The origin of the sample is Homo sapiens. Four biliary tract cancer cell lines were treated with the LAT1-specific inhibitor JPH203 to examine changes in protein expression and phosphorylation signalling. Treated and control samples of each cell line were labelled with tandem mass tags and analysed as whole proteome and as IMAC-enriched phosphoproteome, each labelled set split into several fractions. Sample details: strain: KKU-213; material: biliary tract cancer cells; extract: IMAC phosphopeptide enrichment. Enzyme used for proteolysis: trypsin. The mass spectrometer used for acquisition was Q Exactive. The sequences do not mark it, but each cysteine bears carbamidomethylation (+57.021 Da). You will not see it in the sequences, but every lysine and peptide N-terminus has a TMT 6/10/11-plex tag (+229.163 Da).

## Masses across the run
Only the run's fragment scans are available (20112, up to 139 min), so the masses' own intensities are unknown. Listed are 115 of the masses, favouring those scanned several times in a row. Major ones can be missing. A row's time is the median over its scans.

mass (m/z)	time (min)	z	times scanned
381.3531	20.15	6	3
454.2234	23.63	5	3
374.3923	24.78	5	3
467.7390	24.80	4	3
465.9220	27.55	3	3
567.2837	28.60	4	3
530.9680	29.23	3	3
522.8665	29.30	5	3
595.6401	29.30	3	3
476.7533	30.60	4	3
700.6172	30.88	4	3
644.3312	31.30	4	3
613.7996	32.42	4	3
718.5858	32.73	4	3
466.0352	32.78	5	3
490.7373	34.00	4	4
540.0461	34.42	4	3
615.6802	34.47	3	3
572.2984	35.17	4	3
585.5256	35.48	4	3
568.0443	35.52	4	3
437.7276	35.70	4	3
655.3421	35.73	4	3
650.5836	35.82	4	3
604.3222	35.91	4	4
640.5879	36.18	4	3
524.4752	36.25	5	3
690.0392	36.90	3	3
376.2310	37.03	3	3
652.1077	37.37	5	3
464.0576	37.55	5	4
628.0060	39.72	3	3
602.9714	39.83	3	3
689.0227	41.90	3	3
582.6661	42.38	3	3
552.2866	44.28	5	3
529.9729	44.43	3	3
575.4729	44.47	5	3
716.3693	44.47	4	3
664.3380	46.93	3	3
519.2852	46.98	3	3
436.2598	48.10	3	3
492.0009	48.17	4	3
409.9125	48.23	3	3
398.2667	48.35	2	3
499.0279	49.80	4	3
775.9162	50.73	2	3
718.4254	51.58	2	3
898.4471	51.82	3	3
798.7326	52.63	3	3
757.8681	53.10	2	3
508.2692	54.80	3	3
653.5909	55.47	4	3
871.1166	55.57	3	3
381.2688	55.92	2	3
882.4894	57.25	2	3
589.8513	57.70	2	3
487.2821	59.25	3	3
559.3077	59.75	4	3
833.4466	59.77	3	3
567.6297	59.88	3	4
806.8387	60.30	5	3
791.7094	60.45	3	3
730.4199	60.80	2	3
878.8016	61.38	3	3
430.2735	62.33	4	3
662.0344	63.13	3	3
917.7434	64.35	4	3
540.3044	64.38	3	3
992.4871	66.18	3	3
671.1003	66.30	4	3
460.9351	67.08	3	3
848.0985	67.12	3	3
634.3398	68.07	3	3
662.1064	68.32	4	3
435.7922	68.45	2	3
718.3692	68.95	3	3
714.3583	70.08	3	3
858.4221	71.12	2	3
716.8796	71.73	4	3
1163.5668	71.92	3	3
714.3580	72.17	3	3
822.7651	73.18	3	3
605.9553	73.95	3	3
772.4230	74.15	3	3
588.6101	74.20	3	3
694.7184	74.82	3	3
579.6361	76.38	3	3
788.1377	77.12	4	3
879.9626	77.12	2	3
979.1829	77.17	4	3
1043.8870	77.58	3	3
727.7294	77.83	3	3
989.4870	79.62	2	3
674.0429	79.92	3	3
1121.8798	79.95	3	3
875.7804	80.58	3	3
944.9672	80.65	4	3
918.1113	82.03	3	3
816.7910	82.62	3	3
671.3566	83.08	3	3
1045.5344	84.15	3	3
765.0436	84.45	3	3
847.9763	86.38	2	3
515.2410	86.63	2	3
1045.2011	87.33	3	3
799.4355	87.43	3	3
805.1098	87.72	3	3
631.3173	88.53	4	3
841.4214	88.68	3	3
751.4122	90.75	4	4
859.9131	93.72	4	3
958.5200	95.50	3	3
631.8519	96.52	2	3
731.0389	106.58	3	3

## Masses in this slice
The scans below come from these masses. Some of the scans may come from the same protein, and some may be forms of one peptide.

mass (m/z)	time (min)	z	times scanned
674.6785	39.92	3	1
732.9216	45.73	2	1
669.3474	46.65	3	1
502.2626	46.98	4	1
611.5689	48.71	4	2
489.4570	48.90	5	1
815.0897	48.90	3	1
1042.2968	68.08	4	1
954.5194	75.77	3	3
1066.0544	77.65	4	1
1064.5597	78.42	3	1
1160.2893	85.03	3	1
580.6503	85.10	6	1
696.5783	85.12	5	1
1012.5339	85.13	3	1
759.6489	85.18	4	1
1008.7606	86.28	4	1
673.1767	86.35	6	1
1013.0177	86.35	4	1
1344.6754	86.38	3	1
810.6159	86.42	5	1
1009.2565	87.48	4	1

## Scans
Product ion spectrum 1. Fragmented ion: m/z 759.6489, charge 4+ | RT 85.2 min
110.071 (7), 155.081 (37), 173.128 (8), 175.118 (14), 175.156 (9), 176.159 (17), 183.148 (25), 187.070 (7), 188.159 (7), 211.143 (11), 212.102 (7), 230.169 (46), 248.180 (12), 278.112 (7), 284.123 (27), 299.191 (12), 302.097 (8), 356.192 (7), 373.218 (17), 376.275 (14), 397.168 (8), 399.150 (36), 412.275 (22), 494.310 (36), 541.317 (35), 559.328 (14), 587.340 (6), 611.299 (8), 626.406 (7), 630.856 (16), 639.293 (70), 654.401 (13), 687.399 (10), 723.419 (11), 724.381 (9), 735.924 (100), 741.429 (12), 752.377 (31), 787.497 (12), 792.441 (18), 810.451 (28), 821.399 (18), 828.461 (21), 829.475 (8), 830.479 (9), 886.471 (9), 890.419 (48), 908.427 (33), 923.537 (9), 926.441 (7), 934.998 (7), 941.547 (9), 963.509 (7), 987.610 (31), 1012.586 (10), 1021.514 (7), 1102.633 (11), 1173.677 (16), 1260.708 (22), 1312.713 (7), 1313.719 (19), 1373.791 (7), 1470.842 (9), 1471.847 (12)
Shortlist:
1. S(+79.97)LELSSLAGPGEDPLSADSLGKPTR (0.99)
Peak labels: 155.081 internal-GP | 175.118 y1 | 183.148 internal-PL-CO | 187.070 internal-GE | 211.143 internal-PL | 212.102 internal-GPG | 230.169 tag ion | 284.123 internal-PGE | 302.097 internal-GED | 356.192 y3-NH3 | 373.218 y3 | 397.168 b1 | 399.150 internal-PGED | 412.275 b2-H3PO4 | 494.310 y7++ | 541.317 b3-H3PO4 | 587.340 y9++ | 611.299 a3 | 630.856 y10++ | 639.293 b3 | 654.401 b4-H3PO4 | 687.399 y11++ | 724.381 a4 | 735.924 y12++ | 741.429 b5-H3PO4 | 752.377 b4 | 787.497 y5 | 821.399 b5-H2O | 828.461 b6-H3PO4 | 886.471 y15++ | 908.427 b6-H2O | 926.441 b6 | 934.998 y16++ | 941.547 b7-H3PO4 | 963.509 y17++ | 987.610 y7 | 1012.586 b8-H3PO4 | 1021.514 b7-H2O | 1102.633 y8 | 1173.677 y9 | 1260.708 y10 | 1373.791 y11 | 1470.842 y12 | 1471.847 y12 isotope

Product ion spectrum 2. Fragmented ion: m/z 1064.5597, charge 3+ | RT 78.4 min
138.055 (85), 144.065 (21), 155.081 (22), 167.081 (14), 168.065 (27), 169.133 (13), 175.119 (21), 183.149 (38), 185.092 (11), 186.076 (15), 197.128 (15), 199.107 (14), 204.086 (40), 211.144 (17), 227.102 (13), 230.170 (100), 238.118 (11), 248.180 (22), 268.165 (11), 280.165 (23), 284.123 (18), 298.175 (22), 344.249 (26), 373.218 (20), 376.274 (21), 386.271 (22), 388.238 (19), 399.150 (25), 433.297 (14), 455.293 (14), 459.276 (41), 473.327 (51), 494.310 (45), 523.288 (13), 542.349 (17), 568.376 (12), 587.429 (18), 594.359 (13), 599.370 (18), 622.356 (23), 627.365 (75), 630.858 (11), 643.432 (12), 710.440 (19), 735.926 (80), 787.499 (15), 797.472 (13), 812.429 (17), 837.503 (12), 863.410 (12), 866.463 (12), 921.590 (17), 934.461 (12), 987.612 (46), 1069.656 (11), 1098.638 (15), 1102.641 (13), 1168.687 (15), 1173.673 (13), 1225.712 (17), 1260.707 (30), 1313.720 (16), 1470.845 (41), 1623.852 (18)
Against scan 1, the neutral mass is about 156.09 Da heavier. The peaks in common include that scan's y7, y7++, y8, y9, y10, y10++, y12 and y12++.
Shortlist:
1. RS(+79.97)LELSSLAGPGEDPLSADSLGKPTR (0.75)
2. RSLELS(+79.97)SLAGPGEDPLSADSLGKPTR (0.15)
3. RSLELSS(+79.97)LAGPGEDPLSADSLGKPTR (0.10)
The site of the modification is ambiguous.
Peak labels (top candidate): 175.119 y1 | 230.170 tag ion | 280.165 internal-PLS-H2O | 284.123 internal-PGE | 298.175 internal-PLS | 373.218 y3 | 386.271 b1 | 399.150 internal-PGED | 455.293 b2-H3PO4 | 494.310 y7++ | 568.376 b3-H3PO4 | 630.858 y10++ | 735.926 y12++ | 787.499 y5 | 812.429 b14-H3PO4++ | 987.612 y7 | 1102.641 y8 | 1168.687 b9-H3PO4 | 1173.673 y9 | 1225.712 b10-H3PO4 | 1260.707 y10 | 1470.845 y12 | 1623.852 b14-H3PO4

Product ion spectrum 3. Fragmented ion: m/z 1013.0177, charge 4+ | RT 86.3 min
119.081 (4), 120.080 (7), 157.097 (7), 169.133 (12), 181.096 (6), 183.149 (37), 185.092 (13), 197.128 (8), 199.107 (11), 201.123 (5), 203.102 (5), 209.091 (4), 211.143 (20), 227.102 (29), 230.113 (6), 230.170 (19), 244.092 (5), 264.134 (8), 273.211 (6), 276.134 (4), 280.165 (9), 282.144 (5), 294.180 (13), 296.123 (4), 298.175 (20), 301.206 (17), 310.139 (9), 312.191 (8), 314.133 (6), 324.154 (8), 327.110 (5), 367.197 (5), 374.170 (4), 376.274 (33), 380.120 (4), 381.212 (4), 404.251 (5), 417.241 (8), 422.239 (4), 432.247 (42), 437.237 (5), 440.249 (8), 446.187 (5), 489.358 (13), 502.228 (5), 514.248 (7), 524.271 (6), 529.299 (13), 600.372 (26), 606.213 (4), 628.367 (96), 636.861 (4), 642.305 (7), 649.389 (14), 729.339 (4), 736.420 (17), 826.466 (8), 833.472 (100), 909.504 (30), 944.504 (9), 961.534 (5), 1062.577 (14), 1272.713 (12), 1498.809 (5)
Shortlist:
1. AMPVPTTP(+15.99)EFQS(+79.97)PVTTDQPISPEPITQPSCIK at M+1 (0.30)
2. AMPVPTTPEFQS(+79.97)P(+15.99)VTTDQPISPEPITQPSCIK at M+1 (0.30)
3. AMPVPTTPEFQS(+79.97)PVTTDQP(+15.99)ISPEPITQPSCIK at M+1 (0.30)
The site of the modification is ambiguous.
Peak labels (top candidate): 120.080 Imm-F | 157.097 internal-SP-CO | 169.133 internal-PV-CO | 181.096 internal-PT-H2O | 183.149 internal-PI-CO | 185.092 internal-SP | 197.128 internal-PV | 199.107 internal-PT | 201.123 internal-VT | 203.102 internal-TT | 209.091 internal-PE-H2O | 211.143 internal-PI | 227.102 internal-PE | 230.113 internal-TQ | 230.170 tag ion | 244.092 internal-DQ | 273.211 a1 | 276.134 internal-FQ | 280.165 internal-VPT-H2O | 294.180 internal-PVP | 296.123 internal-SPE-H2O | 298.175 internal-VPT | 301.206 b1 | 312.191 internal-PIT | 314.133 internal-SPE | 324.154 internal-PEP | 376.274 y1 | 404.251 a2 | 417.241 y5++ | 432.247 b2 | 437.237 internal-PEPI | 440.249 internal-PITQ | 446.187 internal-TTDQ | 489.358 y2 | 514.248 internal-PVTTD | 524.271 internal-PISPE | 529.299 b3 | 600.372 a4 | 628.367 b4 | 636.861 y9++ | 642.305 internal-PVTTDQ | 649.389 y3 | 736.420 y4 | 826.466 b6 | 833.472 y5 | 909.504 b7-H2O | 944.504 y6-NH3 | 961.534 y6 | 1062.577 y7 | 1272.713 y9 | 1498.809 y11

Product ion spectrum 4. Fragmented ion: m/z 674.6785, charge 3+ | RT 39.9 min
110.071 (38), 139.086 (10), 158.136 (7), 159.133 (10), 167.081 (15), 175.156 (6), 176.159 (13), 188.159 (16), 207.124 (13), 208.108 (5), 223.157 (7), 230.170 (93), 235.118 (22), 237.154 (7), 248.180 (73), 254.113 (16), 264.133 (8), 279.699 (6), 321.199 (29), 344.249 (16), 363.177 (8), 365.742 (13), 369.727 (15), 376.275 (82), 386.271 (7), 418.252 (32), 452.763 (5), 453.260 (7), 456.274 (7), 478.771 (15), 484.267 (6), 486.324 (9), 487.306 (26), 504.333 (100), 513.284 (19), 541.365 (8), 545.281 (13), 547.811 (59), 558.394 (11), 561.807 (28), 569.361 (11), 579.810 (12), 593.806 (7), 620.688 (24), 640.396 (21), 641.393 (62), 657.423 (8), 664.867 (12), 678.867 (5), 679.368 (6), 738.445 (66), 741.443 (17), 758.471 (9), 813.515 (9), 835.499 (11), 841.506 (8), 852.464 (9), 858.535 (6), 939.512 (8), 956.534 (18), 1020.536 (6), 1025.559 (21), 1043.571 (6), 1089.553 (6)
Shortlist:
1. RSLATM(+15.99)DS(+79.97)PPHQK (0.99)
Peak labels: 110.071 Imm-H | 207.124 internal-PH-CO | 230.170 tag ion | 235.118 internal-PH | 237.154 b2++ | 321.199 y3++ | 363.177 internal-PHQ | 369.727 y4++ | 376.275 y1 | 386.271 b1 | 418.252 y5++ | 452.763 y6-H3PO4++ | 453.260 b6++ | 456.274 b2-NH3 | 486.324 y2-H2O | 487.306 y2-NH3 | 504.333 y2 | 545.281 b8-H3PO4++ | 558.394 a3 | 569.361 b3-NH3 | 593.806 b9-H3PO4++ | 640.396 b4-NH3 | 641.393 y3 | 657.423 b4 | 738.445 y4 | 741.443 b5-NH3 | 758.471 b5 | 835.499 y5 | 841.506 b6-CH4SO | 956.534 b7-CH4SO | 1020.536 b7 | 1089.553 b8-H3PO4

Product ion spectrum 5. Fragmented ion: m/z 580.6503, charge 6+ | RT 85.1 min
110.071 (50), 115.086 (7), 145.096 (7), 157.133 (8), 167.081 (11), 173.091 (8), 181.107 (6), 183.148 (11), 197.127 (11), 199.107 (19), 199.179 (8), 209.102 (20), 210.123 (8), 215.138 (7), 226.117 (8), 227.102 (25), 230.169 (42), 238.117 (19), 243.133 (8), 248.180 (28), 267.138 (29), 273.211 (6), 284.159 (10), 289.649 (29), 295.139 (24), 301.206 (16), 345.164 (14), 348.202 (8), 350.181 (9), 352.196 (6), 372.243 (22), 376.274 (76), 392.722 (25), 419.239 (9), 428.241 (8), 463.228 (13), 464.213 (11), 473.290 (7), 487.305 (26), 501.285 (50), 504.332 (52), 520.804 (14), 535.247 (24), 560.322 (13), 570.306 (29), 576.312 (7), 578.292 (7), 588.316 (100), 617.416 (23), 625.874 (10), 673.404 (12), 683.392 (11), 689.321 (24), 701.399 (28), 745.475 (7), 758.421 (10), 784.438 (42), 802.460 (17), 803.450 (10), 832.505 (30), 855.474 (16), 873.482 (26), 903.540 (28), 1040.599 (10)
Shortlist:
1. AAESLTAIPEPASPQLLET(+79.97)PIHASQIQK (0.45)
2. AAESLTAIPEPAS(+79.97)PQLLETPIHASQIQK (0.45)
The site of the modification is ambiguous.
Peak labels (top candidate): 110.071 Imm-H | 145.096 internal-TA-CO | 173.091 internal-TA | 181.107 internal-HA-CO | 197.127 internal-LT-H2O | 199.107 internal-PE-CO | 209.102 internal-HA | 215.138 internal-LT | 226.117 internal-PQ | 227.102 internal-PE | 230.169 tag ion | 243.133 internal-LE | 273.211 a1 | 301.206 b1 | 348.202 internal-PIH | 372.243 b2 | 376.274 y1 | 419.239 internal-PIHA | 473.290 a3 | 487.305 y2-NH3 | 501.285 b3 | 504.332 y2 | 520.804 y7++ | 560.322 a4 | 570.306 b4-H2O | 588.316 b4 | 617.416 y3 | 625.874 y9++ | 673.404 a5 | 683.392 b5-H2O | 701.399 b5 | 745.475 y4 | 784.438 b6-H2O | 832.505 y5 | 855.474 b7-H2O | 873.482 b7 | 903.540 y6 | 1040.599 y7

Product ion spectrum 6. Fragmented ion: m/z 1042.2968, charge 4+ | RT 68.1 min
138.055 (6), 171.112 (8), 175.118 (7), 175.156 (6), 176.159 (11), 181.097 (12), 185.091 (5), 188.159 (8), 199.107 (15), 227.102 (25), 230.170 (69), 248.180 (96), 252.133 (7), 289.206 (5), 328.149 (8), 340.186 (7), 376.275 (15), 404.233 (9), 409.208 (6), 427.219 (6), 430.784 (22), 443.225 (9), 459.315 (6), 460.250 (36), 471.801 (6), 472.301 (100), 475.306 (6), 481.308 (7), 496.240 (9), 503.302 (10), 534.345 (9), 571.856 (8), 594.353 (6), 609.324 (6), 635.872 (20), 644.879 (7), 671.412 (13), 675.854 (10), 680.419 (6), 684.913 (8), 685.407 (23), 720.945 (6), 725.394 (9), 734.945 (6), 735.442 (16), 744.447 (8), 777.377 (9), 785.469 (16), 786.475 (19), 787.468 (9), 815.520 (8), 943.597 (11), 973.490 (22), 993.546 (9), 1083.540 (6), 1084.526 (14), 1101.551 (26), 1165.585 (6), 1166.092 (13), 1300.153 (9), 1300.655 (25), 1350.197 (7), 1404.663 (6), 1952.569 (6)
Shortlist:
1. SSVKT(+79.97)PESIVPIAPELQPSTSRNQLVT(+79.97)PEPTSR at M+2 (0.35)
2. SSVKTPES(+79.97)IVPIAPELQPSTSRNQLVT(+79.97)PEPTSR at M+2 (0.15)
3. SSVKT(+79.97)PESIVPIAPELQPSTS(+79.97)RNQLVTPEPTSR at M+2 (0.10)
4. SSVKT(+79.97)PESIVPIAPELQPS(+79.97)TSRNQLVTPEPTSR at M+2 (0.10)
The site of the modification is ambiguous.
Peak labels (top candidate): 175.118 y1 | 230.170 tag ion | 289.206 a1 | 328.149 internal-EPT | 340.186 internal-PEL | 404.233 b2 | 427.219 internal-PESI | 430.784 b4++ | 443.225 y4-NH3 | 460.250 y4 | 472.301 b5-H3PO4++ | 475.306 a3 | 503.302 b3 | 685.407 b9-H3PO4++ | 725.394 b9-H2O++ | 734.945 b10-H3PO4++ | 735.442 b10-H3PO4++ isotope | 943.597 b5-H3PO4

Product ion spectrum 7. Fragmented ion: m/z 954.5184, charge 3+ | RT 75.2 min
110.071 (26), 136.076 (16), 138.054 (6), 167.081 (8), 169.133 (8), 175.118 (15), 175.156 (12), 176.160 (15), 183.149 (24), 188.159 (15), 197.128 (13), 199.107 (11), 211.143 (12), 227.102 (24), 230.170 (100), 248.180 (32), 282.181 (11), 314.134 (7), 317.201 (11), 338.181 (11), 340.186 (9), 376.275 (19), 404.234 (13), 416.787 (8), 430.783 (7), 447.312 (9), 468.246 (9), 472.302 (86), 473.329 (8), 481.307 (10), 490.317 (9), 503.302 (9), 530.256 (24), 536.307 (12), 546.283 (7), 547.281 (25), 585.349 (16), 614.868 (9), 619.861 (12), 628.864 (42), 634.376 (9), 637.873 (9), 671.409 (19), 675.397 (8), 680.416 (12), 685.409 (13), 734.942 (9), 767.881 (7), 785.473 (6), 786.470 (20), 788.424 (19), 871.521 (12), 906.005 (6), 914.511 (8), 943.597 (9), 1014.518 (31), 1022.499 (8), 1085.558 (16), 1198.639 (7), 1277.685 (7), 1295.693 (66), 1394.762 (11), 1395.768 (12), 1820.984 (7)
Shortlist:
1. SSVKT(+79.97)PESIVPIAPELQPSTSR (0.98)
Peak labels: 169.133 internal-VP-CO | 175.118 y1 | 183.149 internal-PI-CO | 197.128 internal-VP | 199.107 internal-PE-CO | 211.143 internal-PI | 227.102 internal-PE | 230.170 tag ion | 282.181 internal-PIA | 314.134 internal-PES | 317.201 b1 | 340.186 internal-PEL | 404.234 b2 | 430.783 b4++ | 468.246 internal-PELQ | 472.302 b5-H3PO4++ | 503.302 b3 | 530.256 y5-NH3 | 547.281 y5 | 585.349 b7-H3PO4++ | 628.864 b8-H3PO4++ | 685.409 b9-H3PO4++ | 734.942 b10-H3PO4++ | 788.424 y7 | 943.597 b5-H3PO4 | 1014.518 y9 | 1085.558 y10 | 1198.639 y11 | 1277.685 y12-H2O | 1295.693 y12 | 1394.762 y13 | 1395.768 y13 isotope | 1820.984 y17

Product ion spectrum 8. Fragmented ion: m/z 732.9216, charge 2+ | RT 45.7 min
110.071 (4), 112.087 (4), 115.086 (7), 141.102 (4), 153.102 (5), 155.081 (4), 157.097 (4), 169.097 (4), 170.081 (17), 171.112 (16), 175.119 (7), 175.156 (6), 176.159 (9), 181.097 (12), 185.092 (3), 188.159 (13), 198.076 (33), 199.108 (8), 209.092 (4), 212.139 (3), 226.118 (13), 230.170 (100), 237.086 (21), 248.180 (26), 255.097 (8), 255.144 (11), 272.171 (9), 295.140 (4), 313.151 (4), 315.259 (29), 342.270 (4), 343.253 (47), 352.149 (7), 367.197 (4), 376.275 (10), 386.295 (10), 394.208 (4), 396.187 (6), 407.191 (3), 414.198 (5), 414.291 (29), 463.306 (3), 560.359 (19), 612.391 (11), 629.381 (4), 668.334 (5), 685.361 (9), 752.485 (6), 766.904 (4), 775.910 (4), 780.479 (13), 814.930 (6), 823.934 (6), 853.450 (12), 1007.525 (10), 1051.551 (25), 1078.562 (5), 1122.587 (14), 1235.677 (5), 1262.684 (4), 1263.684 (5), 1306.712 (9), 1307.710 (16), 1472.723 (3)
Shortlist: unassigned

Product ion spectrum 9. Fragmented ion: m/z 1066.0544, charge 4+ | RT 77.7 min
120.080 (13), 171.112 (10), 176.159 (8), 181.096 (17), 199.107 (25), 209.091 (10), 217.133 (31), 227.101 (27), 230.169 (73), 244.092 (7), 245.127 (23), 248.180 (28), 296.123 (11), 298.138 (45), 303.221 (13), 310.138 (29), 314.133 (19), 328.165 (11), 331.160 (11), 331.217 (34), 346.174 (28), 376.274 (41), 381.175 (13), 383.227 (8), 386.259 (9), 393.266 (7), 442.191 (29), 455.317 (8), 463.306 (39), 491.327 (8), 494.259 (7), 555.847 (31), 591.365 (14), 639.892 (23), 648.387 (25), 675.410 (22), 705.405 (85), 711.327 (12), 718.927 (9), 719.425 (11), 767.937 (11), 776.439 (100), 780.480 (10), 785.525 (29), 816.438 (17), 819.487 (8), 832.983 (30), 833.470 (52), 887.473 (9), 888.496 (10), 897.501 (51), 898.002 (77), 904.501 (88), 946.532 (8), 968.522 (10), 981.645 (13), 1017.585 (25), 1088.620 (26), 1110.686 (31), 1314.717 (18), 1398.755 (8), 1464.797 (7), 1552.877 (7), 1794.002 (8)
Shortlist:
1. TPKPVEPAASDLEPFT(+79.97)PTDQSVTPEAIAQGGQSK (0.45)
2. TPKPVEPAASDLEPFTPTDQSVT(+79.97)PEAIAQGGQSK (0.30)
3. TPKPVEPAASDLEPFTPTDQS(+79.97)VTPEAIAQGGQSK (0.10)
4. TPKPVEPAASDLEPFTPT(+79.97)DQSVTPEAIAQGGQSK (0.10)
The site of the modification is ambiguous.
Peak labels (top candidate): 120.080 Imm-F | 171.112 internal-PT-CO | 181.096 internal-PT-H2O | 199.107 internal-PT | 209.091 internal-EP-H2O | 217.133 internal-PF-CO | 227.101 internal-EP | 230.169 tag ion | 244.092 internal-DQ | 245.127 internal-PF | 296.123 internal-PTD-H2O | 298.138 internal-EPA | 303.221 a1 | 314.133 internal-PTD | 331.217 b1 | 376.274 y1 | 393.266 b3++ | 442.191 internal-PTDQ | 455.317 internal-PK | 463.306 y2 | 491.327 b5++ | 494.259 internal-PVEPA | 555.847 b6++ | 591.365 y3 | 639.892 b8++ | 648.387 y4 | 675.410 b9++ | 705.405 y5 | 718.927 b10++ | 719.425 b10++ isotope | 776.439 b11++ | 780.480 internal-PKPVE | 785.525 b3 | 816.438 y6-NH3 | 832.983 b12++ | 833.470 y6 | 887.473 y7-NH3 | 888.496 b13-H2O++ | 897.501 b13++ | 898.002 b13++ isotope | 904.501 y7 | 981.645 b5 | 1017.585 y8 | 1088.620 y9 | 1110.686 b6 | 1314.717 y11 | 1794.002 b13

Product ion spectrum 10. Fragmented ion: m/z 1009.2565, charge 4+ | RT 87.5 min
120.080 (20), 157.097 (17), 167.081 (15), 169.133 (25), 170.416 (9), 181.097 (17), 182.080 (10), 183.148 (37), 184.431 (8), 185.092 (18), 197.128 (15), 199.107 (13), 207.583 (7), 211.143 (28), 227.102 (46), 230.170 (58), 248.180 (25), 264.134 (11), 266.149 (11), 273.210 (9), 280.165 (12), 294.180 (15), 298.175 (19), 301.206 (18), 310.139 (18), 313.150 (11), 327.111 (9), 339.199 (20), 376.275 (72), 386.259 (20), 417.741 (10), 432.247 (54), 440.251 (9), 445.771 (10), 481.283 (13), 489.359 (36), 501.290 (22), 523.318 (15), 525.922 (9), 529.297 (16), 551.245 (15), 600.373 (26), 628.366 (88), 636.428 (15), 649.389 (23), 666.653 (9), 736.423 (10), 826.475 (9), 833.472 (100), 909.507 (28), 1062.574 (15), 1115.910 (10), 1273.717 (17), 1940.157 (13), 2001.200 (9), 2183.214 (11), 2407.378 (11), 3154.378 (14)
Shortlist:
1. AMPVPTT(+79.97)PEFQSPVTTDQPISPEPITQPSCIK at M+2 (0.60)
2. AMPVPTTPEFQS(+79.97)PVTTDQPISPEPITQPSCIK at M+2 (0.05)
3. AMPVPTT(+79.97)PEFQ(+0.98)SPVTTDQPISPEPITQPSCIK at M+1 (0.05)
4. AMPVPTT(+79.97)PEFQSPVTTDQ(+0.98)PISPEPITQPSCIK at M+1 (0.05)
Peak labels (top candidate): 120.080 Imm-F | 157.097 internal-SP-CO | 167.081 internal-SP-H2O | 169.133 internal-PV-CO | 181.097 internal-PT-H2O | 183.148 internal-PI-CO | 185.092 internal-SP | 197.128 internal-PV | 199.107 internal-PT | 211.143 internal-PI | 227.102 internal-PE | 230.170 tag ion | 273.210 a1 | 280.165 internal-VPT-H2O | 294.180 internal-PVP | 298.175 internal-VPT | 301.206 b1 | 313.150 internal-QSP | 339.199 internal-QPI | 376.275 y1 | 432.247 b2 | 440.251 internal-PITQ | 489.359 y2 | 529.297 b3 | 600.373 a4 | 628.366 b4 | 649.389 y3 | 736.423 y4 | 826.475 b6 | 833.472 y5 | 909.507 b7-H3PO4 | 1062.574 y7

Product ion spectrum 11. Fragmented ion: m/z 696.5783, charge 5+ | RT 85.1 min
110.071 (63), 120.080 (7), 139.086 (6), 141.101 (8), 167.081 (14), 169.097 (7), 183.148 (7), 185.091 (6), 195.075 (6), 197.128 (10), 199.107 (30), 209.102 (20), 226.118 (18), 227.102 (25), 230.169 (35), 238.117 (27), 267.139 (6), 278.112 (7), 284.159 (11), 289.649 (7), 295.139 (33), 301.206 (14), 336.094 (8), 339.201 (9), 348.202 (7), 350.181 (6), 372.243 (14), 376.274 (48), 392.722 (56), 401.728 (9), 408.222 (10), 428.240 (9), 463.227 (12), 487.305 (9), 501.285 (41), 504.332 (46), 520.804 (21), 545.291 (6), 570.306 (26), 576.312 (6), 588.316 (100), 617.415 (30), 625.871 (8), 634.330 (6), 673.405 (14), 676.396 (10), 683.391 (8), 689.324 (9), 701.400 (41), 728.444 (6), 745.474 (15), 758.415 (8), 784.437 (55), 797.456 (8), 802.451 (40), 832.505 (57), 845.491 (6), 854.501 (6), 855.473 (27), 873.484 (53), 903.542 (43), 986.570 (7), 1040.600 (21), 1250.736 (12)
Shortlist:
1. AAESLTAIPEPAS(+79.97)PQLLETPIHASQIQK (0.98)
Peak labels: 110.071 Imm-H | 141.101 internal-PA-CO | 169.097 internal-PA | 199.107 internal-TP | 209.102 internal-HA | 226.118 internal-PQ | 227.102 internal-PE | 230.169 tag ion | 301.206 b1 | 336.094 internal-PAS(+79.97) | 339.201 internal-PQL | 348.202 internal-PIH | 372.243 b2 | 376.274 y1 | 487.305 y2-NH3 | 501.285 b3 | 504.332 y2 | 520.804 y7++ | 570.306 b4-H2O | 588.316 b4 | 617.415 y3 | 625.871 y9++ | 634.330 internal-PIHASQ | 673.405 a5 | 676.396 y10++ | 683.391 b5-H2O | 701.400 b5 | 728.444 y4-NH3 | 745.474 y4 | 784.437 b6-H2O | 797.456 y12++ | 802.451 b6 | 832.505 y5 | 845.491 y13-NH3++ | 855.473 b7-H2O | 873.484 b7 | 903.542 y6 | 986.570 b8 | 1040.600 y7 | 1250.736 y9

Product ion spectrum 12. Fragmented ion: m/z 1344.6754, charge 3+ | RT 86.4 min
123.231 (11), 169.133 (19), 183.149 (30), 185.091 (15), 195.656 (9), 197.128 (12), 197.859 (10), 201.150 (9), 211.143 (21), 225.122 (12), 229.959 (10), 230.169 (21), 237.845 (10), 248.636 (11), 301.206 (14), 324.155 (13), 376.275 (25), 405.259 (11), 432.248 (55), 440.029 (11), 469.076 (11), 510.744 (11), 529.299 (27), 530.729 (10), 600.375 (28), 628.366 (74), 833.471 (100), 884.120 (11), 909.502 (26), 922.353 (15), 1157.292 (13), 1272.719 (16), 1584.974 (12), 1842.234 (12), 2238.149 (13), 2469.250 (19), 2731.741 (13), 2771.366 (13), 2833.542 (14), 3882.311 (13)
Shortlist:
1. AMPVPTT(+79.97)PEFQSPVTTDQPISPEPITQPSCIK (0.45)
2. AMPVPTTPEFQS(+79.97)PVTTDQPISPEPITQPSCIK (0.15)
3. AMPVPT(+79.97)TPEFQSPVTTDQPISPEPITQPSCIK (0.15)
4. AMPVPTTPEFQSPVTTDQPIS(+79.97)PEPITQPSCIK (0.10)
The site of the modification is ambiguous.
Peak labels (top candidate): 169.133 internal-PV-CO | 183.149 internal-PI-CO | 185.091 internal-SP | 197.128 internal-PV | 211.143 internal-PI | 230.169 tag ion | 301.206 b1 | 324.155 internal-PEP | 376.275 y1 | 432.248 b2 | 529.299 b3 | 600.375 a4 | 628.366 b4 | 833.471 y5 | 909.502 b7-H3PO4 | 1272.719 y9

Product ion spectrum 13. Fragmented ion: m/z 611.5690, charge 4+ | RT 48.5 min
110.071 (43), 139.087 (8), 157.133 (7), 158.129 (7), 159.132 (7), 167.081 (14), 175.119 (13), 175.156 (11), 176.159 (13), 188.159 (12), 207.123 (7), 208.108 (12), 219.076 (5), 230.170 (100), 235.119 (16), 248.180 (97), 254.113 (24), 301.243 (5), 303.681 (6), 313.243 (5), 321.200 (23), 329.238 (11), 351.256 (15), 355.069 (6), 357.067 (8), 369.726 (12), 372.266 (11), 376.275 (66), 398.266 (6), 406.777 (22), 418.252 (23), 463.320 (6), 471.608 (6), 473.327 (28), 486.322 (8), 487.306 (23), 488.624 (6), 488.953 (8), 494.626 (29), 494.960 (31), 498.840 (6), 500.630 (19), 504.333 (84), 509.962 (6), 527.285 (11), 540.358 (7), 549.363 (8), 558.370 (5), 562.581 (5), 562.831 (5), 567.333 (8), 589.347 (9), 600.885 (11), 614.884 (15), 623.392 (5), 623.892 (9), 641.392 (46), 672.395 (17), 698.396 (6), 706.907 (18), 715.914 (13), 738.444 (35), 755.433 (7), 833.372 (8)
Against scan 4, the neutral mass is about 421.23 Da heavier. Shared peaks include that scan's y1, y2, y3, y3++, y4, y4++ and y5++.
Shortlist:
1. KRS(+79.97)LATMDS(+79.97)PPHQK (0.98)
Peak labels: 110.071 Imm-H | 207.123 internal-PH-CO | 230.170 tag ion | 235.119 internal-PH | 321.200 y3++ | 369.726 y4++ | 372.266 b2++ | 376.275 y1 | 406.777 b3-H3PO4++ | 418.252 y5++ | 463.320 b4-H3PO4++ | 486.322 y2-H2O | 487.306 y2-NH3 | 498.840 b5-H3PO4++ | 504.333 y2 | 549.363 b6-H3PO4++ | 589.347 b6-H2O++ | 614.884 b7-H3PO4++ | 641.392 y3 | 672.395 b8-H3PO4++ | 738.444 y4

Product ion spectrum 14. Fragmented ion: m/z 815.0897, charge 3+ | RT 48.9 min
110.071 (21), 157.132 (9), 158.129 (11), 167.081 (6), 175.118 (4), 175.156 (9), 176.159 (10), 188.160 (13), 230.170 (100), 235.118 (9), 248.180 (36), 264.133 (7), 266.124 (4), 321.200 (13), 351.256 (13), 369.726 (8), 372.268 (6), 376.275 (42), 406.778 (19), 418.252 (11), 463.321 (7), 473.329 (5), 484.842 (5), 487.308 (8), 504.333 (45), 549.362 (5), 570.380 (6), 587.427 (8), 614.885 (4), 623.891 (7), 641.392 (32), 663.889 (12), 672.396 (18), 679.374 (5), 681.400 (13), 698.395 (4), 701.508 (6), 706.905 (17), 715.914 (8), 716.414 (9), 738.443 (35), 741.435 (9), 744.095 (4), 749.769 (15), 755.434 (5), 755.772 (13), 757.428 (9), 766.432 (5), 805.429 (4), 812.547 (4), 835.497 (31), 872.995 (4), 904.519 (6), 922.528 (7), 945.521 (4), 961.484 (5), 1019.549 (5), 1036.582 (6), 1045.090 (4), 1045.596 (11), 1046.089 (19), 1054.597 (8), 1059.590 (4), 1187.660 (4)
Same neutral mass as scan 13, in a different charge state and at about the same time. Recurring here: scan 13's b2++, y1, y2, y3, y3++, y4, y4++ and y5++.
Shortlist:
1. KRS(+79.97)LATMDS(+79.97)PPHQK (0.99)
Peak labels: 110.071 Imm-H | 230.170 tag ion | 235.118 internal-PH | 266.124 internal-HQ | 321.200 y3++ | 369.726 y4++ | 372.268 b2++ | 376.275 y1 | 406.778 b3-H3PO4++ | 418.252 y5++ | 463.321 b4-H3PO4++ | 487.308 y2-NH3 | 504.333 y2 | 549.362 b6-H3PO4++ | 587.427 b1 | 614.885 b7-H3PO4++ | 641.392 y3 | 672.396 b8-H3PO4++ | 738.443 y4 | 812.547 b3-H3PO4 | 835.497 y5 | 904.519 y6-H3PO4 | 1019.549 y7-H3PO4

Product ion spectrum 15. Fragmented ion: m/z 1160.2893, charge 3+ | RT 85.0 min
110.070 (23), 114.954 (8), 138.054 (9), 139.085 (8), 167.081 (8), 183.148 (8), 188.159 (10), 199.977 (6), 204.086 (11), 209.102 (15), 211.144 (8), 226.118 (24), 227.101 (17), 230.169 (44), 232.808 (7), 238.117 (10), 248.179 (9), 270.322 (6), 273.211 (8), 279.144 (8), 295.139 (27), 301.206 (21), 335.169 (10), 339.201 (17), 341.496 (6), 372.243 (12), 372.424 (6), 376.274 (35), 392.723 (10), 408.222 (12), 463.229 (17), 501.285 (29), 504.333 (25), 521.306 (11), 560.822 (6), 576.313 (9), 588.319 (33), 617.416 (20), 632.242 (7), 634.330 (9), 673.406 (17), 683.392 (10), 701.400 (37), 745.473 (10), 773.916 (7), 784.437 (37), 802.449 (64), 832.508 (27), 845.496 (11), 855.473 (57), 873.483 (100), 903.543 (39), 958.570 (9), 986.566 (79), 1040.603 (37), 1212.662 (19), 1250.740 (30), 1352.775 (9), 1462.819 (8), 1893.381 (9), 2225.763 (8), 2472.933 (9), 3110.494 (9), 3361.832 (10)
Same neutral mass as scan 11, in a different charge state and at about the same time. Recurring here: that scan's y1, y2, y3, y4, y5, y6, y7 and y9.
Shortlist:
1. AAESLTAIPEPAS(+79.97)PQLLETPIHASQIQK (0.60)
2. AAESLTAIPEPASPQLLET(+79.97)PIHASQIQK (0.35)
The site of the modification is ambiguous.
Peak labels (top candidate): 110.070 Imm-H | 183.148 internal-IP-CO | 209.102 internal-HA | 211.144 internal-IP | 226.118 internal-PQ | 227.101 internal-PE | 230.169 tag ion | 273.211 a1 | 301.206 b1 | 339.201 internal-PQL | 372.243 b2 | 376.274 y1 | 501.285 b3 | 504.333 y2 | 588.319 b4 | 617.416 y3 | 634.330 internal-PIHASQ | 673.406 a5 | 683.392 b5-H2O | 701.400 b5 | 745.473 y4 | 784.437 b6-H2O | 802.449 b6 | 832.508 y5 | 845.496 y13-NH3++ | 855.473 b7-H2O | 873.483 b7 | 903.543 y6 | 958.570 a8 | 986.566 b8 | 1040.603 y7 | 1212.662 b10 | 1250.740 y9 | 1462.819 y11-H2O

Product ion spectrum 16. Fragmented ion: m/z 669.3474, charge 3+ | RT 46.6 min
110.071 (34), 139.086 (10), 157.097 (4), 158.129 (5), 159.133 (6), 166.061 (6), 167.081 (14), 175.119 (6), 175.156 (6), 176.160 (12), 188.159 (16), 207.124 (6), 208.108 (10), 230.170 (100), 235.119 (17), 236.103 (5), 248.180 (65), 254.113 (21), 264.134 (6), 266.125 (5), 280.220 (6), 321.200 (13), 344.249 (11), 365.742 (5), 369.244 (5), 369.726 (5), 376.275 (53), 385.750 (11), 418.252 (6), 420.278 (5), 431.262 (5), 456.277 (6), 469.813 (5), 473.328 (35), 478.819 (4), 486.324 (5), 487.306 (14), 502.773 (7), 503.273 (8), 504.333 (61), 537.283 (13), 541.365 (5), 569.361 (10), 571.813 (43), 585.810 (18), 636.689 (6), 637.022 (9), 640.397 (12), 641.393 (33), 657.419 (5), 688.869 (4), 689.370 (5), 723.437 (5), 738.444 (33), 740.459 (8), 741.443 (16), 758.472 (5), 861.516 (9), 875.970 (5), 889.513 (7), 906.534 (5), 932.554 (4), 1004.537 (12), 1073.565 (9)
Relative to scan 4, the neutral mass is about 15.99 Da lighter. Shared peaks include that scan's b5, y1, y2, y3, y3++, y4, y4++ and y5++. Shifted by that mass: scan 4's b7 to 1004.537.
Shortlist:
1. RSLATMDS(+79.97)PPHQK (0.99)
Peak labels: 110.071 Imm-H | 207.124 internal-PH-CO | 230.170 tag ion | 235.119 internal-PH | 266.125 internal-HQ | 321.200 y3++ | 369.726 y4++ | 376.275 y1 | 418.252 y5++ | 456.277 b2-NH3 | 486.324 y2-H2O | 487.306 y2-NH3 | 502.773 b7++ | 503.273 b7++ isotope | 504.333 y2 | 537.283 b8-H3PO4++ | 569.361 b3-NH3 | 585.810 b9-H3PO4++ | 636.689 parent-H3PO4+++ | 637.022 parent-H3PO4+++ isotope | 640.397 b4-NH3 | 641.393 y3 | 657.419 b4 | 738.444 y4 | 740.459 b5-H2O | 741.443 b5-NH3 | 758.472 b5 | 861.516 a6 | 889.513 b6 | 1004.537 b7 | 1073.565 b8-H3PO4

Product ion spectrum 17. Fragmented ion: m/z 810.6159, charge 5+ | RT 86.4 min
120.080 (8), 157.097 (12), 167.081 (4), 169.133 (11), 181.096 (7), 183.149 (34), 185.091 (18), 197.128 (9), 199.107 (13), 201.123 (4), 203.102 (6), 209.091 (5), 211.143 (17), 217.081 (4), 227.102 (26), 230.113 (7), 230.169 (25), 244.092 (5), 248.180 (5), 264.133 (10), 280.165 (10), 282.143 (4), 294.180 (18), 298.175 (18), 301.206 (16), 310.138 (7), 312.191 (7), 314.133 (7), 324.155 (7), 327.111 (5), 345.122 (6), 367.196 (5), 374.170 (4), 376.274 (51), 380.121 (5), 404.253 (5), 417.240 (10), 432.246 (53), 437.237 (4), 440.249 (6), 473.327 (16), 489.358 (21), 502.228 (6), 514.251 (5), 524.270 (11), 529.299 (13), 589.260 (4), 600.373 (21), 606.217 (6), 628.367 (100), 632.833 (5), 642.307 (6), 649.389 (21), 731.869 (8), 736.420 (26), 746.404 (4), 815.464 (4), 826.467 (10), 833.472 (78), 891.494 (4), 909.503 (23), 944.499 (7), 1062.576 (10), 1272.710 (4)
Shortlist:
1. AMPVPTTP(+15.99)EFQS(+79.97)PVTTDQPISPEPITQPSCIK at M+1 (0.20)
2. AMPVPTTPEFQS(+79.97)P(+15.99)VTTDQPISPEPITQPSCIK at M+1 (0.20)
3. AMPVPTTPEFQS(+79.97)PVTTDQP(+15.99)ISPEPITQPSCIK at M+1 (0.20)
4. AMPVPTTPEFQS(+79.97)PVTTDQPISP(+15.99)EPITQPSCIK at M+1 (0.20)
The site of the modification is ambiguous.
Peak labels (top candidate): 120.080 Imm-F | 157.097 internal-SP-CO | 167.081 internal-SP-H2O | 169.133 internal-PV-CO | 181.096 internal-PT-H2O | 183.149 internal-PI-CO | 185.091 internal-SP | 197.128 internal-PV | 199.107 internal-PT | 201.123 internal-VT | 203.102 internal-TT | 209.091 internal-PE-H2O | 211.143 internal-PI | 217.081 internal-TD | 227.102 internal-PE | 230.113 internal-TQ | 230.169 tag ion | 244.092 internal-DQ | 280.165 internal-VPT-H2O | 294.180 internal-PVP | 298.175 internal-VPT | 301.206 b1 | 312.191 internal-PIT | 314.133 internal-SPE | 324.155 internal-PEP | 327.111 internal-PSC-H2O | 345.122 internal-PSC | 376.274 y1 | 404.253 a2 | 417.240 y5++ | 432.246 b2 | 437.237 internal-PEPI | 440.249 internal-PITQ | 489.358 y2 | 514.251 internal-PVTTD | 524.270 internal-PISPE | 529.299 b3 | 600.373 a4 | 628.367 b4 | 642.307 internal-PVTTDQ | 649.389 y3 | 736.420 y4 | 815.464 y5-H2O | 826.467 b6 | 833.472 y5 | 909.503 b7-H2O | 944.499 y6-NH3 | 1062.576 y7 | 1272.710 y9

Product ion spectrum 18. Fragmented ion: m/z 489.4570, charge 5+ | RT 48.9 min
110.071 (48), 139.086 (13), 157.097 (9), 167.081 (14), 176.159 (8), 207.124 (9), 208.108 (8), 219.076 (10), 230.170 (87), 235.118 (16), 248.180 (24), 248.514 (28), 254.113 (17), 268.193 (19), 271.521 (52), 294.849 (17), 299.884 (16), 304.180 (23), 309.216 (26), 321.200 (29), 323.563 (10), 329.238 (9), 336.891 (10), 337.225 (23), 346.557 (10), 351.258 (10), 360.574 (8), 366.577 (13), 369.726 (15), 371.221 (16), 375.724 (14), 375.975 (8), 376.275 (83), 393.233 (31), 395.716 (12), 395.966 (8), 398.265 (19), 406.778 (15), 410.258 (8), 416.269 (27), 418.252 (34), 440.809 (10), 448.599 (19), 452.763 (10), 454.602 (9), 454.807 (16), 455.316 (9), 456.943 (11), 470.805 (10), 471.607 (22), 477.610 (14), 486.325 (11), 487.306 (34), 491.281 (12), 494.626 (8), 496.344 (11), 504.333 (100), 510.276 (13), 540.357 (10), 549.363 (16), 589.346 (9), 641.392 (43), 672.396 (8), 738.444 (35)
The same neutral mass as scan 14, in a different charge state and at about the same time. Recurring here: scan 14's y1, y2, y3, y3++, y4, y4++ and y5++.
Shortlist:
1. KRS(+79.97)LATMDS(+79.97)PPHQK (0.85)
2. KRSLAT(+79.97)MDS(+79.97)PPHQK (0.15)
The site of the modification is ambiguous.
Peak labels (top candidate): 110.071 Imm-H | 207.124 internal-PH-CO | 230.170 tag ion | 235.118 internal-PH | 248.514 b2+++ | 304.180 b3+++ | 321.200 y3++ | 369.726 y4++ | 376.275 y1 | 406.778 b3-H3PO4++ | 418.252 y5++ | 452.763 y6-H3PO4++ | 486.325 y2-H2O | 487.306 y2-NH3 | 504.333 y2 | 510.276 y7-H3PO4++ | 549.363 b6-H3PO4++ | 589.346 b6-H2O++ | 641.392 y3 | 672.396 b8-H3PO4++ | 738.444 y4

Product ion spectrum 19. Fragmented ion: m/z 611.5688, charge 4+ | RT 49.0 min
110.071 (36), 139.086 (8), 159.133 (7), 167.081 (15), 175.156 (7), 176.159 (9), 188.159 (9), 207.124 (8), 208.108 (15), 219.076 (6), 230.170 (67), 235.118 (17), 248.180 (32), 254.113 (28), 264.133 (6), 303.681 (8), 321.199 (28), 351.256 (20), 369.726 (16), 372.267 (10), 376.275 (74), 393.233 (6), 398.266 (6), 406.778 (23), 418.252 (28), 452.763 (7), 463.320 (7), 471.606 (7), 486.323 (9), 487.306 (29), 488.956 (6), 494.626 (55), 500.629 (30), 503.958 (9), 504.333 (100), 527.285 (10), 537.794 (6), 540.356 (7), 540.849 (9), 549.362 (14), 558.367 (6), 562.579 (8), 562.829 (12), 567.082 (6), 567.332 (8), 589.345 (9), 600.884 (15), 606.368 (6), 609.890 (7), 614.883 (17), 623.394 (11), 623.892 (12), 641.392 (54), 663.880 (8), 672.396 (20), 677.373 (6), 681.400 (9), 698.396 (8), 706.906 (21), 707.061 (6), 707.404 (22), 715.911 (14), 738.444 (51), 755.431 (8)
The same precursor as scan 13. Recurring here: scan 13's b2++, y1, y2, y3, y3++, y4, y4++ and y5++.
Shortlist:
1. KRS(+79.97)LATMDS(+79.97)PPHQK (0.98)
Peak labels: 110.071 Imm-H | 207.124 internal-PH-CO | 230.170 tag ion | 235.118 internal-PH | 321.199 y3++ | 369.726 y4++ | 372.267 b2++ | 376.275 y1 | 406.778 b3-H3PO4++ | 418.252 y5++ | 452.763 y6-H3PO4++ | 463.320 b4-H3PO4++ | 486.323 y2-H2O | 487.306 y2-NH3 | 504.333 y2 | 549.362 b6-H3PO4++ | 589.345 b6-H2O++ | 614.883 b7-H3PO4++ | 641.392 y3 | 672.396 b8-H3PO4++ | 738.444 y4

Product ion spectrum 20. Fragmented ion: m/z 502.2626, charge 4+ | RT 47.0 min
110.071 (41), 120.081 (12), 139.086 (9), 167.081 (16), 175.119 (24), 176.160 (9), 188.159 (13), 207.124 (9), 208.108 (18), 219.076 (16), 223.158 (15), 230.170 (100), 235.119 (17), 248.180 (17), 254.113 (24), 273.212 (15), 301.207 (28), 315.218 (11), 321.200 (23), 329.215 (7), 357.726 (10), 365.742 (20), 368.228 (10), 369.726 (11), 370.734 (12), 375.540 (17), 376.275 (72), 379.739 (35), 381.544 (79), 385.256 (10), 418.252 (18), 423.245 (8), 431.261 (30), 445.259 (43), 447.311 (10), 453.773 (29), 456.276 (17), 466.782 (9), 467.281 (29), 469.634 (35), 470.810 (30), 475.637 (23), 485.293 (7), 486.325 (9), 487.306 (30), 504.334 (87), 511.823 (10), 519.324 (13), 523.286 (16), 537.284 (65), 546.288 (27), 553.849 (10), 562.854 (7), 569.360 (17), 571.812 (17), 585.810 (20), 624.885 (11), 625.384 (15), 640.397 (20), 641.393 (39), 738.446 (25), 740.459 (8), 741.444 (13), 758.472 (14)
Same neutral mass as scan 16, in a different charge state and at about the same time. The peaks in common include scan 16's b5, y1, y2, y3, y3++, y4, y4++ and y5++.
Shortlist:
1. RSLATMDS(+79.97)PPHQK (0.99)
Peak labels: 110.071 Imm-H | 207.124 internal-PH-CO | 230.170 tag ion | 235.119 internal-PH | 321.200 y3++ | 329.215 b4++ | 369.726 y4++ | 370.734 b5-H2O++ | 376.275 y1 | 379.739 b5++ | 418.252 y5++ | 445.259 b6++ | 456.276 b2-NH3 | 486.325 y2-H2O | 487.306 y2-NH3 | 504.334 y2 | 537.284 b8-H3PO4++ | 569.360 b3-NH3 | 585.810 b9-H3PO4++ | 640.397 b4-NH3 | 641.393 y3 | 738.446 y4 | 740.459 b5-H2O | 741.444 b5-NH3 | 758.472 b5

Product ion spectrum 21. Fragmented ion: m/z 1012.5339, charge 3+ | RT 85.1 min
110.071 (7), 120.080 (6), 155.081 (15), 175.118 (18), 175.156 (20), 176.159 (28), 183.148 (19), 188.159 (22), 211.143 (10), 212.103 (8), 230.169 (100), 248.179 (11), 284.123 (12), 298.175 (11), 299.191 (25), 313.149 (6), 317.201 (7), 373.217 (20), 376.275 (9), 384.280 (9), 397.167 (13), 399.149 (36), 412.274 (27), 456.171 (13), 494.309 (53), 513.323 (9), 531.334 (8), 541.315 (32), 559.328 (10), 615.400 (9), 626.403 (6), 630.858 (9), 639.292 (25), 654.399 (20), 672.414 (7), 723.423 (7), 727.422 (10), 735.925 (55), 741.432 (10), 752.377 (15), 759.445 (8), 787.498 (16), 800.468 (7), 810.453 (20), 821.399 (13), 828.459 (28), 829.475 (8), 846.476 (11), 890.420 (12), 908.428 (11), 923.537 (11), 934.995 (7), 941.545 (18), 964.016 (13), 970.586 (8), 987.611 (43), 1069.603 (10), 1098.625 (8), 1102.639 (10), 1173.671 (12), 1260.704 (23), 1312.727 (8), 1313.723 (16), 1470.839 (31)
Same neutral mass as scan 1, at another charge and at about the same time. The peaks in common include that scan's y7++, y8, y9, y10, y10++, y12, y12++ and y16++.
Shortlist:
1. S(+79.97)LELSSLAGPGEDPLSADSLGKPTR (0.90)
Peak labels: 155.081 internal-GP | 175.118 y1 | 183.148 internal-PL-CO | 211.143 internal-PL | 212.103 internal-GPG | 230.169 tag ion | 284.123 internal-PGE | 298.175 internal-PLS | 373.217 y3 | 397.167 b1 | 399.149 internal-PGED | 412.274 b2-H3PO4 | 494.309 y7++ | 541.315 b3-H3PO4 | 615.400 internal-SLGK | 630.858 y10++ | 639.292 b3 | 654.399 b4-H3PO4 | 735.925 y12++ | 741.432 b5-H3PO4 | 752.377 b4 | 787.498 y5 | 821.399 b5-H2O | 828.459 b6-H3PO4 | 908.428 b6-H2O | 934.995 y16++ | 941.545 b7-H3PO4 | 970.586 y7-NH3 | 987.611 y7 | 1069.603 b9-H3PO4 | 1102.639 y8 | 1173.671 y9 | 1260.704 y10 | 1470.839 y12

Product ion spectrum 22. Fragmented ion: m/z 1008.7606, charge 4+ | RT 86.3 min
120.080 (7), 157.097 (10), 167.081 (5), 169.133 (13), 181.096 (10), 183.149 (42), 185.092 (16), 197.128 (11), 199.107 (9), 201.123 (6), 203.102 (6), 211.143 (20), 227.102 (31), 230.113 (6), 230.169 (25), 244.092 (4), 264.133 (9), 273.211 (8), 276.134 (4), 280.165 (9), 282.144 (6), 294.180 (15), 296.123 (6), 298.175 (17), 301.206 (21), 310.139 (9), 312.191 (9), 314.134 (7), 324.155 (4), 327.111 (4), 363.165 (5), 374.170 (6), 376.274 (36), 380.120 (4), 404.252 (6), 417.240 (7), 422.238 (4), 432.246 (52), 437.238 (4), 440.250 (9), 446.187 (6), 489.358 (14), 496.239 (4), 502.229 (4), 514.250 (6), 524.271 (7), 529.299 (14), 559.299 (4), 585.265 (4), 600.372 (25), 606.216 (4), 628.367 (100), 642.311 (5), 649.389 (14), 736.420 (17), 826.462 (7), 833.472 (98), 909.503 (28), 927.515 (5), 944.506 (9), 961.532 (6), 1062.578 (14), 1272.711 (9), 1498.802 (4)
Shortlist:
1. AMPVPTTPEFQS(+79.97)PVTTDQPISPEPITQPSCIK (0.45)
2. AMPVPTTPEFQSPVTTDQPIS(+79.97)PEPITQPSCIK (0.30)
3. AMPVPTTPEFQSPVT(+79.97)TDQPISPEPITQPSCIK (0.05)
4. AMPVPTTPEFQSPVTT(+79.97)DQPISPEPITQPSCIK (0.05)
The site of the modification is ambiguous.
Peak labels (top candidate): 120.080 Imm-F | 157.097 internal-SP-CO | 167.081 internal-SP-H2O | 169.133 internal-PV-CO | 181.096 internal-PT-H2O | 183.149 internal-PI-CO | 185.092 internal-SP | 197.128 internal-PV | 199.107 internal-PT | 201.123 internal-VT | 203.102 internal-TT | 211.143 internal-PI | 227.102 internal-PE | 230.113 internal-TQ | 230.169 tag ion | 244.092 internal-DQ | 273.211 a1 | 276.134 internal-FQ | 280.165 internal-VPT-H2O | 294.180 internal-PVP | 296.123 internal-SPE-H2O | 298.175 internal-VPT | 301.206 b1 | 312.191 internal-PIT | 314.134 internal-SPE | 324.155 internal-PEP | 374.170 internal-PEF | 376.274 y1 | 404.252 a2 | 417.240 y5++ | 432.246 b2 | 437.238 internal-PEPI | 440.250 internal-PITQ | 446.187 internal-TTDQ | 489.358 y2 | 502.229 internal-PEFQ | 514.250 internal-PVTTD | 524.271 internal-PISPE | 529.299 b3 | 600.372 a4 | 628.367 b4 | 642.311 internal-PVTTDQ | 649.389 y3 | 736.420 y4 | 826.462 b6 | 833.472 y5 | 909.503 b7-H2O | 927.515 b7 | 944.506 y6-NH3 | 961.532 y6 | 1062.578 y7 | 1272.711 y9 | 1498.802 y11

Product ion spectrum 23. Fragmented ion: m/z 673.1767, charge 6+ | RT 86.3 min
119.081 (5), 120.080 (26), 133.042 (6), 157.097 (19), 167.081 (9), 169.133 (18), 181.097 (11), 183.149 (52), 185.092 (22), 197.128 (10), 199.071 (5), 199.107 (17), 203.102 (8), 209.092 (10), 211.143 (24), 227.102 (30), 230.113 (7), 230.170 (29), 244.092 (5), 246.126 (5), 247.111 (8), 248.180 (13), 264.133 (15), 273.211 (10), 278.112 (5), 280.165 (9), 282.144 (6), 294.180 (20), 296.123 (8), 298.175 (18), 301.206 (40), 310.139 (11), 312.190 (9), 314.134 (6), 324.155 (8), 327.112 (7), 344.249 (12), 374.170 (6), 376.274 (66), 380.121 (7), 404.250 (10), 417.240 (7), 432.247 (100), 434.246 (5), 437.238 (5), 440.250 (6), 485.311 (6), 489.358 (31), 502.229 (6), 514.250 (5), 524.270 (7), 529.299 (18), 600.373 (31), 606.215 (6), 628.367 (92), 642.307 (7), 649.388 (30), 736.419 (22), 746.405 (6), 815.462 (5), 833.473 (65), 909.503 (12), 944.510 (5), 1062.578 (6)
Shortlist:
1. AMPVPTT(+79.97)PEFQSPVTTDQPISPEPITQPSCIK at M+2 (0.50)
2. AMPVPT(+79.97)TPEFQSPVTTDQPISPEPITQPSCIK at M+2 (0.15)
3. AMPVPTTPEFQS(+79.97)PVTTDQPISPEPITQPSCIK at M+2 (0.10)
4. AMPVPTTPEFQSPVTTDQPIS(+79.97)PEPITQPSCIK at M+2 (0.05)
The site of the modification is ambiguous.
Peak labels (top candidate): 120.080 Imm-F | 133.042 Imm-C(cam) | 157.097 internal-SP-CO | 167.081 internal-SP-H2O | 169.133 internal-PV-CO | 181.097 internal-PT-H2O | 183.149 internal-PI-CO | 185.092 internal-SP | 197.128 internal-PV | 199.107 internal-PT | 203.102 internal-TT | 209.092 internal-PE-H2O | 211.143 internal-PI | 227.102 internal-PE | 230.113 internal-TQ | 230.170 tag ion | 244.092 internal-DQ | 273.211 a1 | 280.165 internal-VPT-H2O | 294.180 internal-PVP | 296.123 internal-SPE-H2O | 298.175 internal-VPT | 301.206 b1 | 312.190 internal-PIT | 314.134 internal-SPE | 324.155 internal-PEP | 374.170 internal-PEF | 376.274 y1 | 380.121 internal-PTT(+79.97) | 404.250 a2 | 417.240 y5++ | 432.247 b2 | 437.238 internal-PEPI | 440.250 internal-PITQ | 489.358 y2 | 502.229 internal-PEFQ | 514.250 internal-PVTTD | 524.270 internal-PISPE | 529.299 b3 | 600.373 a4 | 606.215 internal-PTT(+79.97)PE | 628.367 b4 | 642.307 internal-PVTTDQ | 649.388 y3 | 736.419 y4 | 815.462 y5-H2O | 833.473 y5 | 909.503 b7-H3PO4 | 944.510 y6-NH3 | 1062.578 y7

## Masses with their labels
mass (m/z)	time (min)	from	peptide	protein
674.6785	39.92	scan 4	RSLATM(+15.99)DS(+79.97)PPHQK	MDC1
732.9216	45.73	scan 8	unlabelled	-
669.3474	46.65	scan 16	RSLATMDS(+79.97)PPHQK	MDC1
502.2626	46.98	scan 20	RSLATMDS(+79.97)PPHQK	MDC1
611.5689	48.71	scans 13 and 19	KRS(+79.97)LATMDS(+79.97)PPHQK	MDC1
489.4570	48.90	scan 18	KRS(+79.97)LATMDS(+79.97)PPHQK (site uncertain)	MDC1
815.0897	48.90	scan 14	KRS(+79.97)LATMDS(+79.97)PPHQK	MDC1
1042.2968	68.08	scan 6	SSVKT(+79.97)PESIVPIAPELQPSTSRNQLVT(+79.97)PEPTSR at M+2 (only a guess)	MDC1, if the peptide is right
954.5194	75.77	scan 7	SSVKT(+79.97)PESIVPIAPELQPSTSR	MDC1
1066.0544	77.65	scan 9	TPKPVEPAASDLEPFT(+79.97)PTDQSVTPEAIAQGGQSK (site uncertain)	MDC1
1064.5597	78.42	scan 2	RS(+79.97)LELSSLAGPGEDPLSADSLGKPTR (site uncertain)	MTMR3
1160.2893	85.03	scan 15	AAESLTAIPEPAS(+79.97)PQLLETPIHASQIQK (site uncertain)	MDC1
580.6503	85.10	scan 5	AAESLTAIPEPASPQLLET(+79.97)PIHASQIQK (site uncertain)	MDC1
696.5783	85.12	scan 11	AAESLTAIPEPAS(+79.97)PQLLETPIHASQIQK	MDC1
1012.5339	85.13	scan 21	S(+79.97)LELSSLAGPGEDPLSADSLGKPTR	MTMR3
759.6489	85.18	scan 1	S(+79.97)LELSSLAGPGEDPLSADSLGKPTR	MTMR3
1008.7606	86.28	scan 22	AMPVPTTPEFQS(+79.97)PVTTDQPISPEPITQPSCIK (site uncertain)	MDC1
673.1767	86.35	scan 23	AMPVPTT(+79.97)PEFQSPVTTDQPISPEPITQPSCIK at M+2 (uncertain)	MDC1, if the peptide is right
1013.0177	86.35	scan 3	AMPVPTTP(+15.99)EFQS(+79.97)PVTTDQPISPEPITQPSCIK at M+1 (site uncertain)	MDC1
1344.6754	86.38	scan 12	AMPVPTT(+79.97)PEFQSPVTTDQPISPEPITQPSCIK (site uncertain)	MDC1
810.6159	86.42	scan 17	AMPVPTTP(+15.99)EFQS(+79.97)PVTTDQPISPEPITQPSCIK at M+1 (site uncertain)	MDC1
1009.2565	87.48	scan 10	AMPVPTT(+79.97)PEFQSPVTTDQPISPEPITQPSCIK at M+2 (uncertain)	MDC1, if the peptide is right

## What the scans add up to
- Scans 1, 2 and 21: 2 peptides of Phosphatidylinositol-3,5-bisphosphate 3-phosphatase MTMR3 (MTMR3, Q13615). These scans cover residues 646-671 of its 1198 residues.
- Scans 3, 4, 5, 7, 9, 11, 12, 13, 14, 15, 16, 17, 18, 19, 20 and 22: 6 peptides of Mediator of DNA damage checkpoint protein 1 (MDC1, Q14676). These scans cover residues 1563-1584, 1649-1682, 1691-1722, 1763-1790 and 1812-1825 of its 2089 residues. Scans 6, 10 and 23 may belong here too.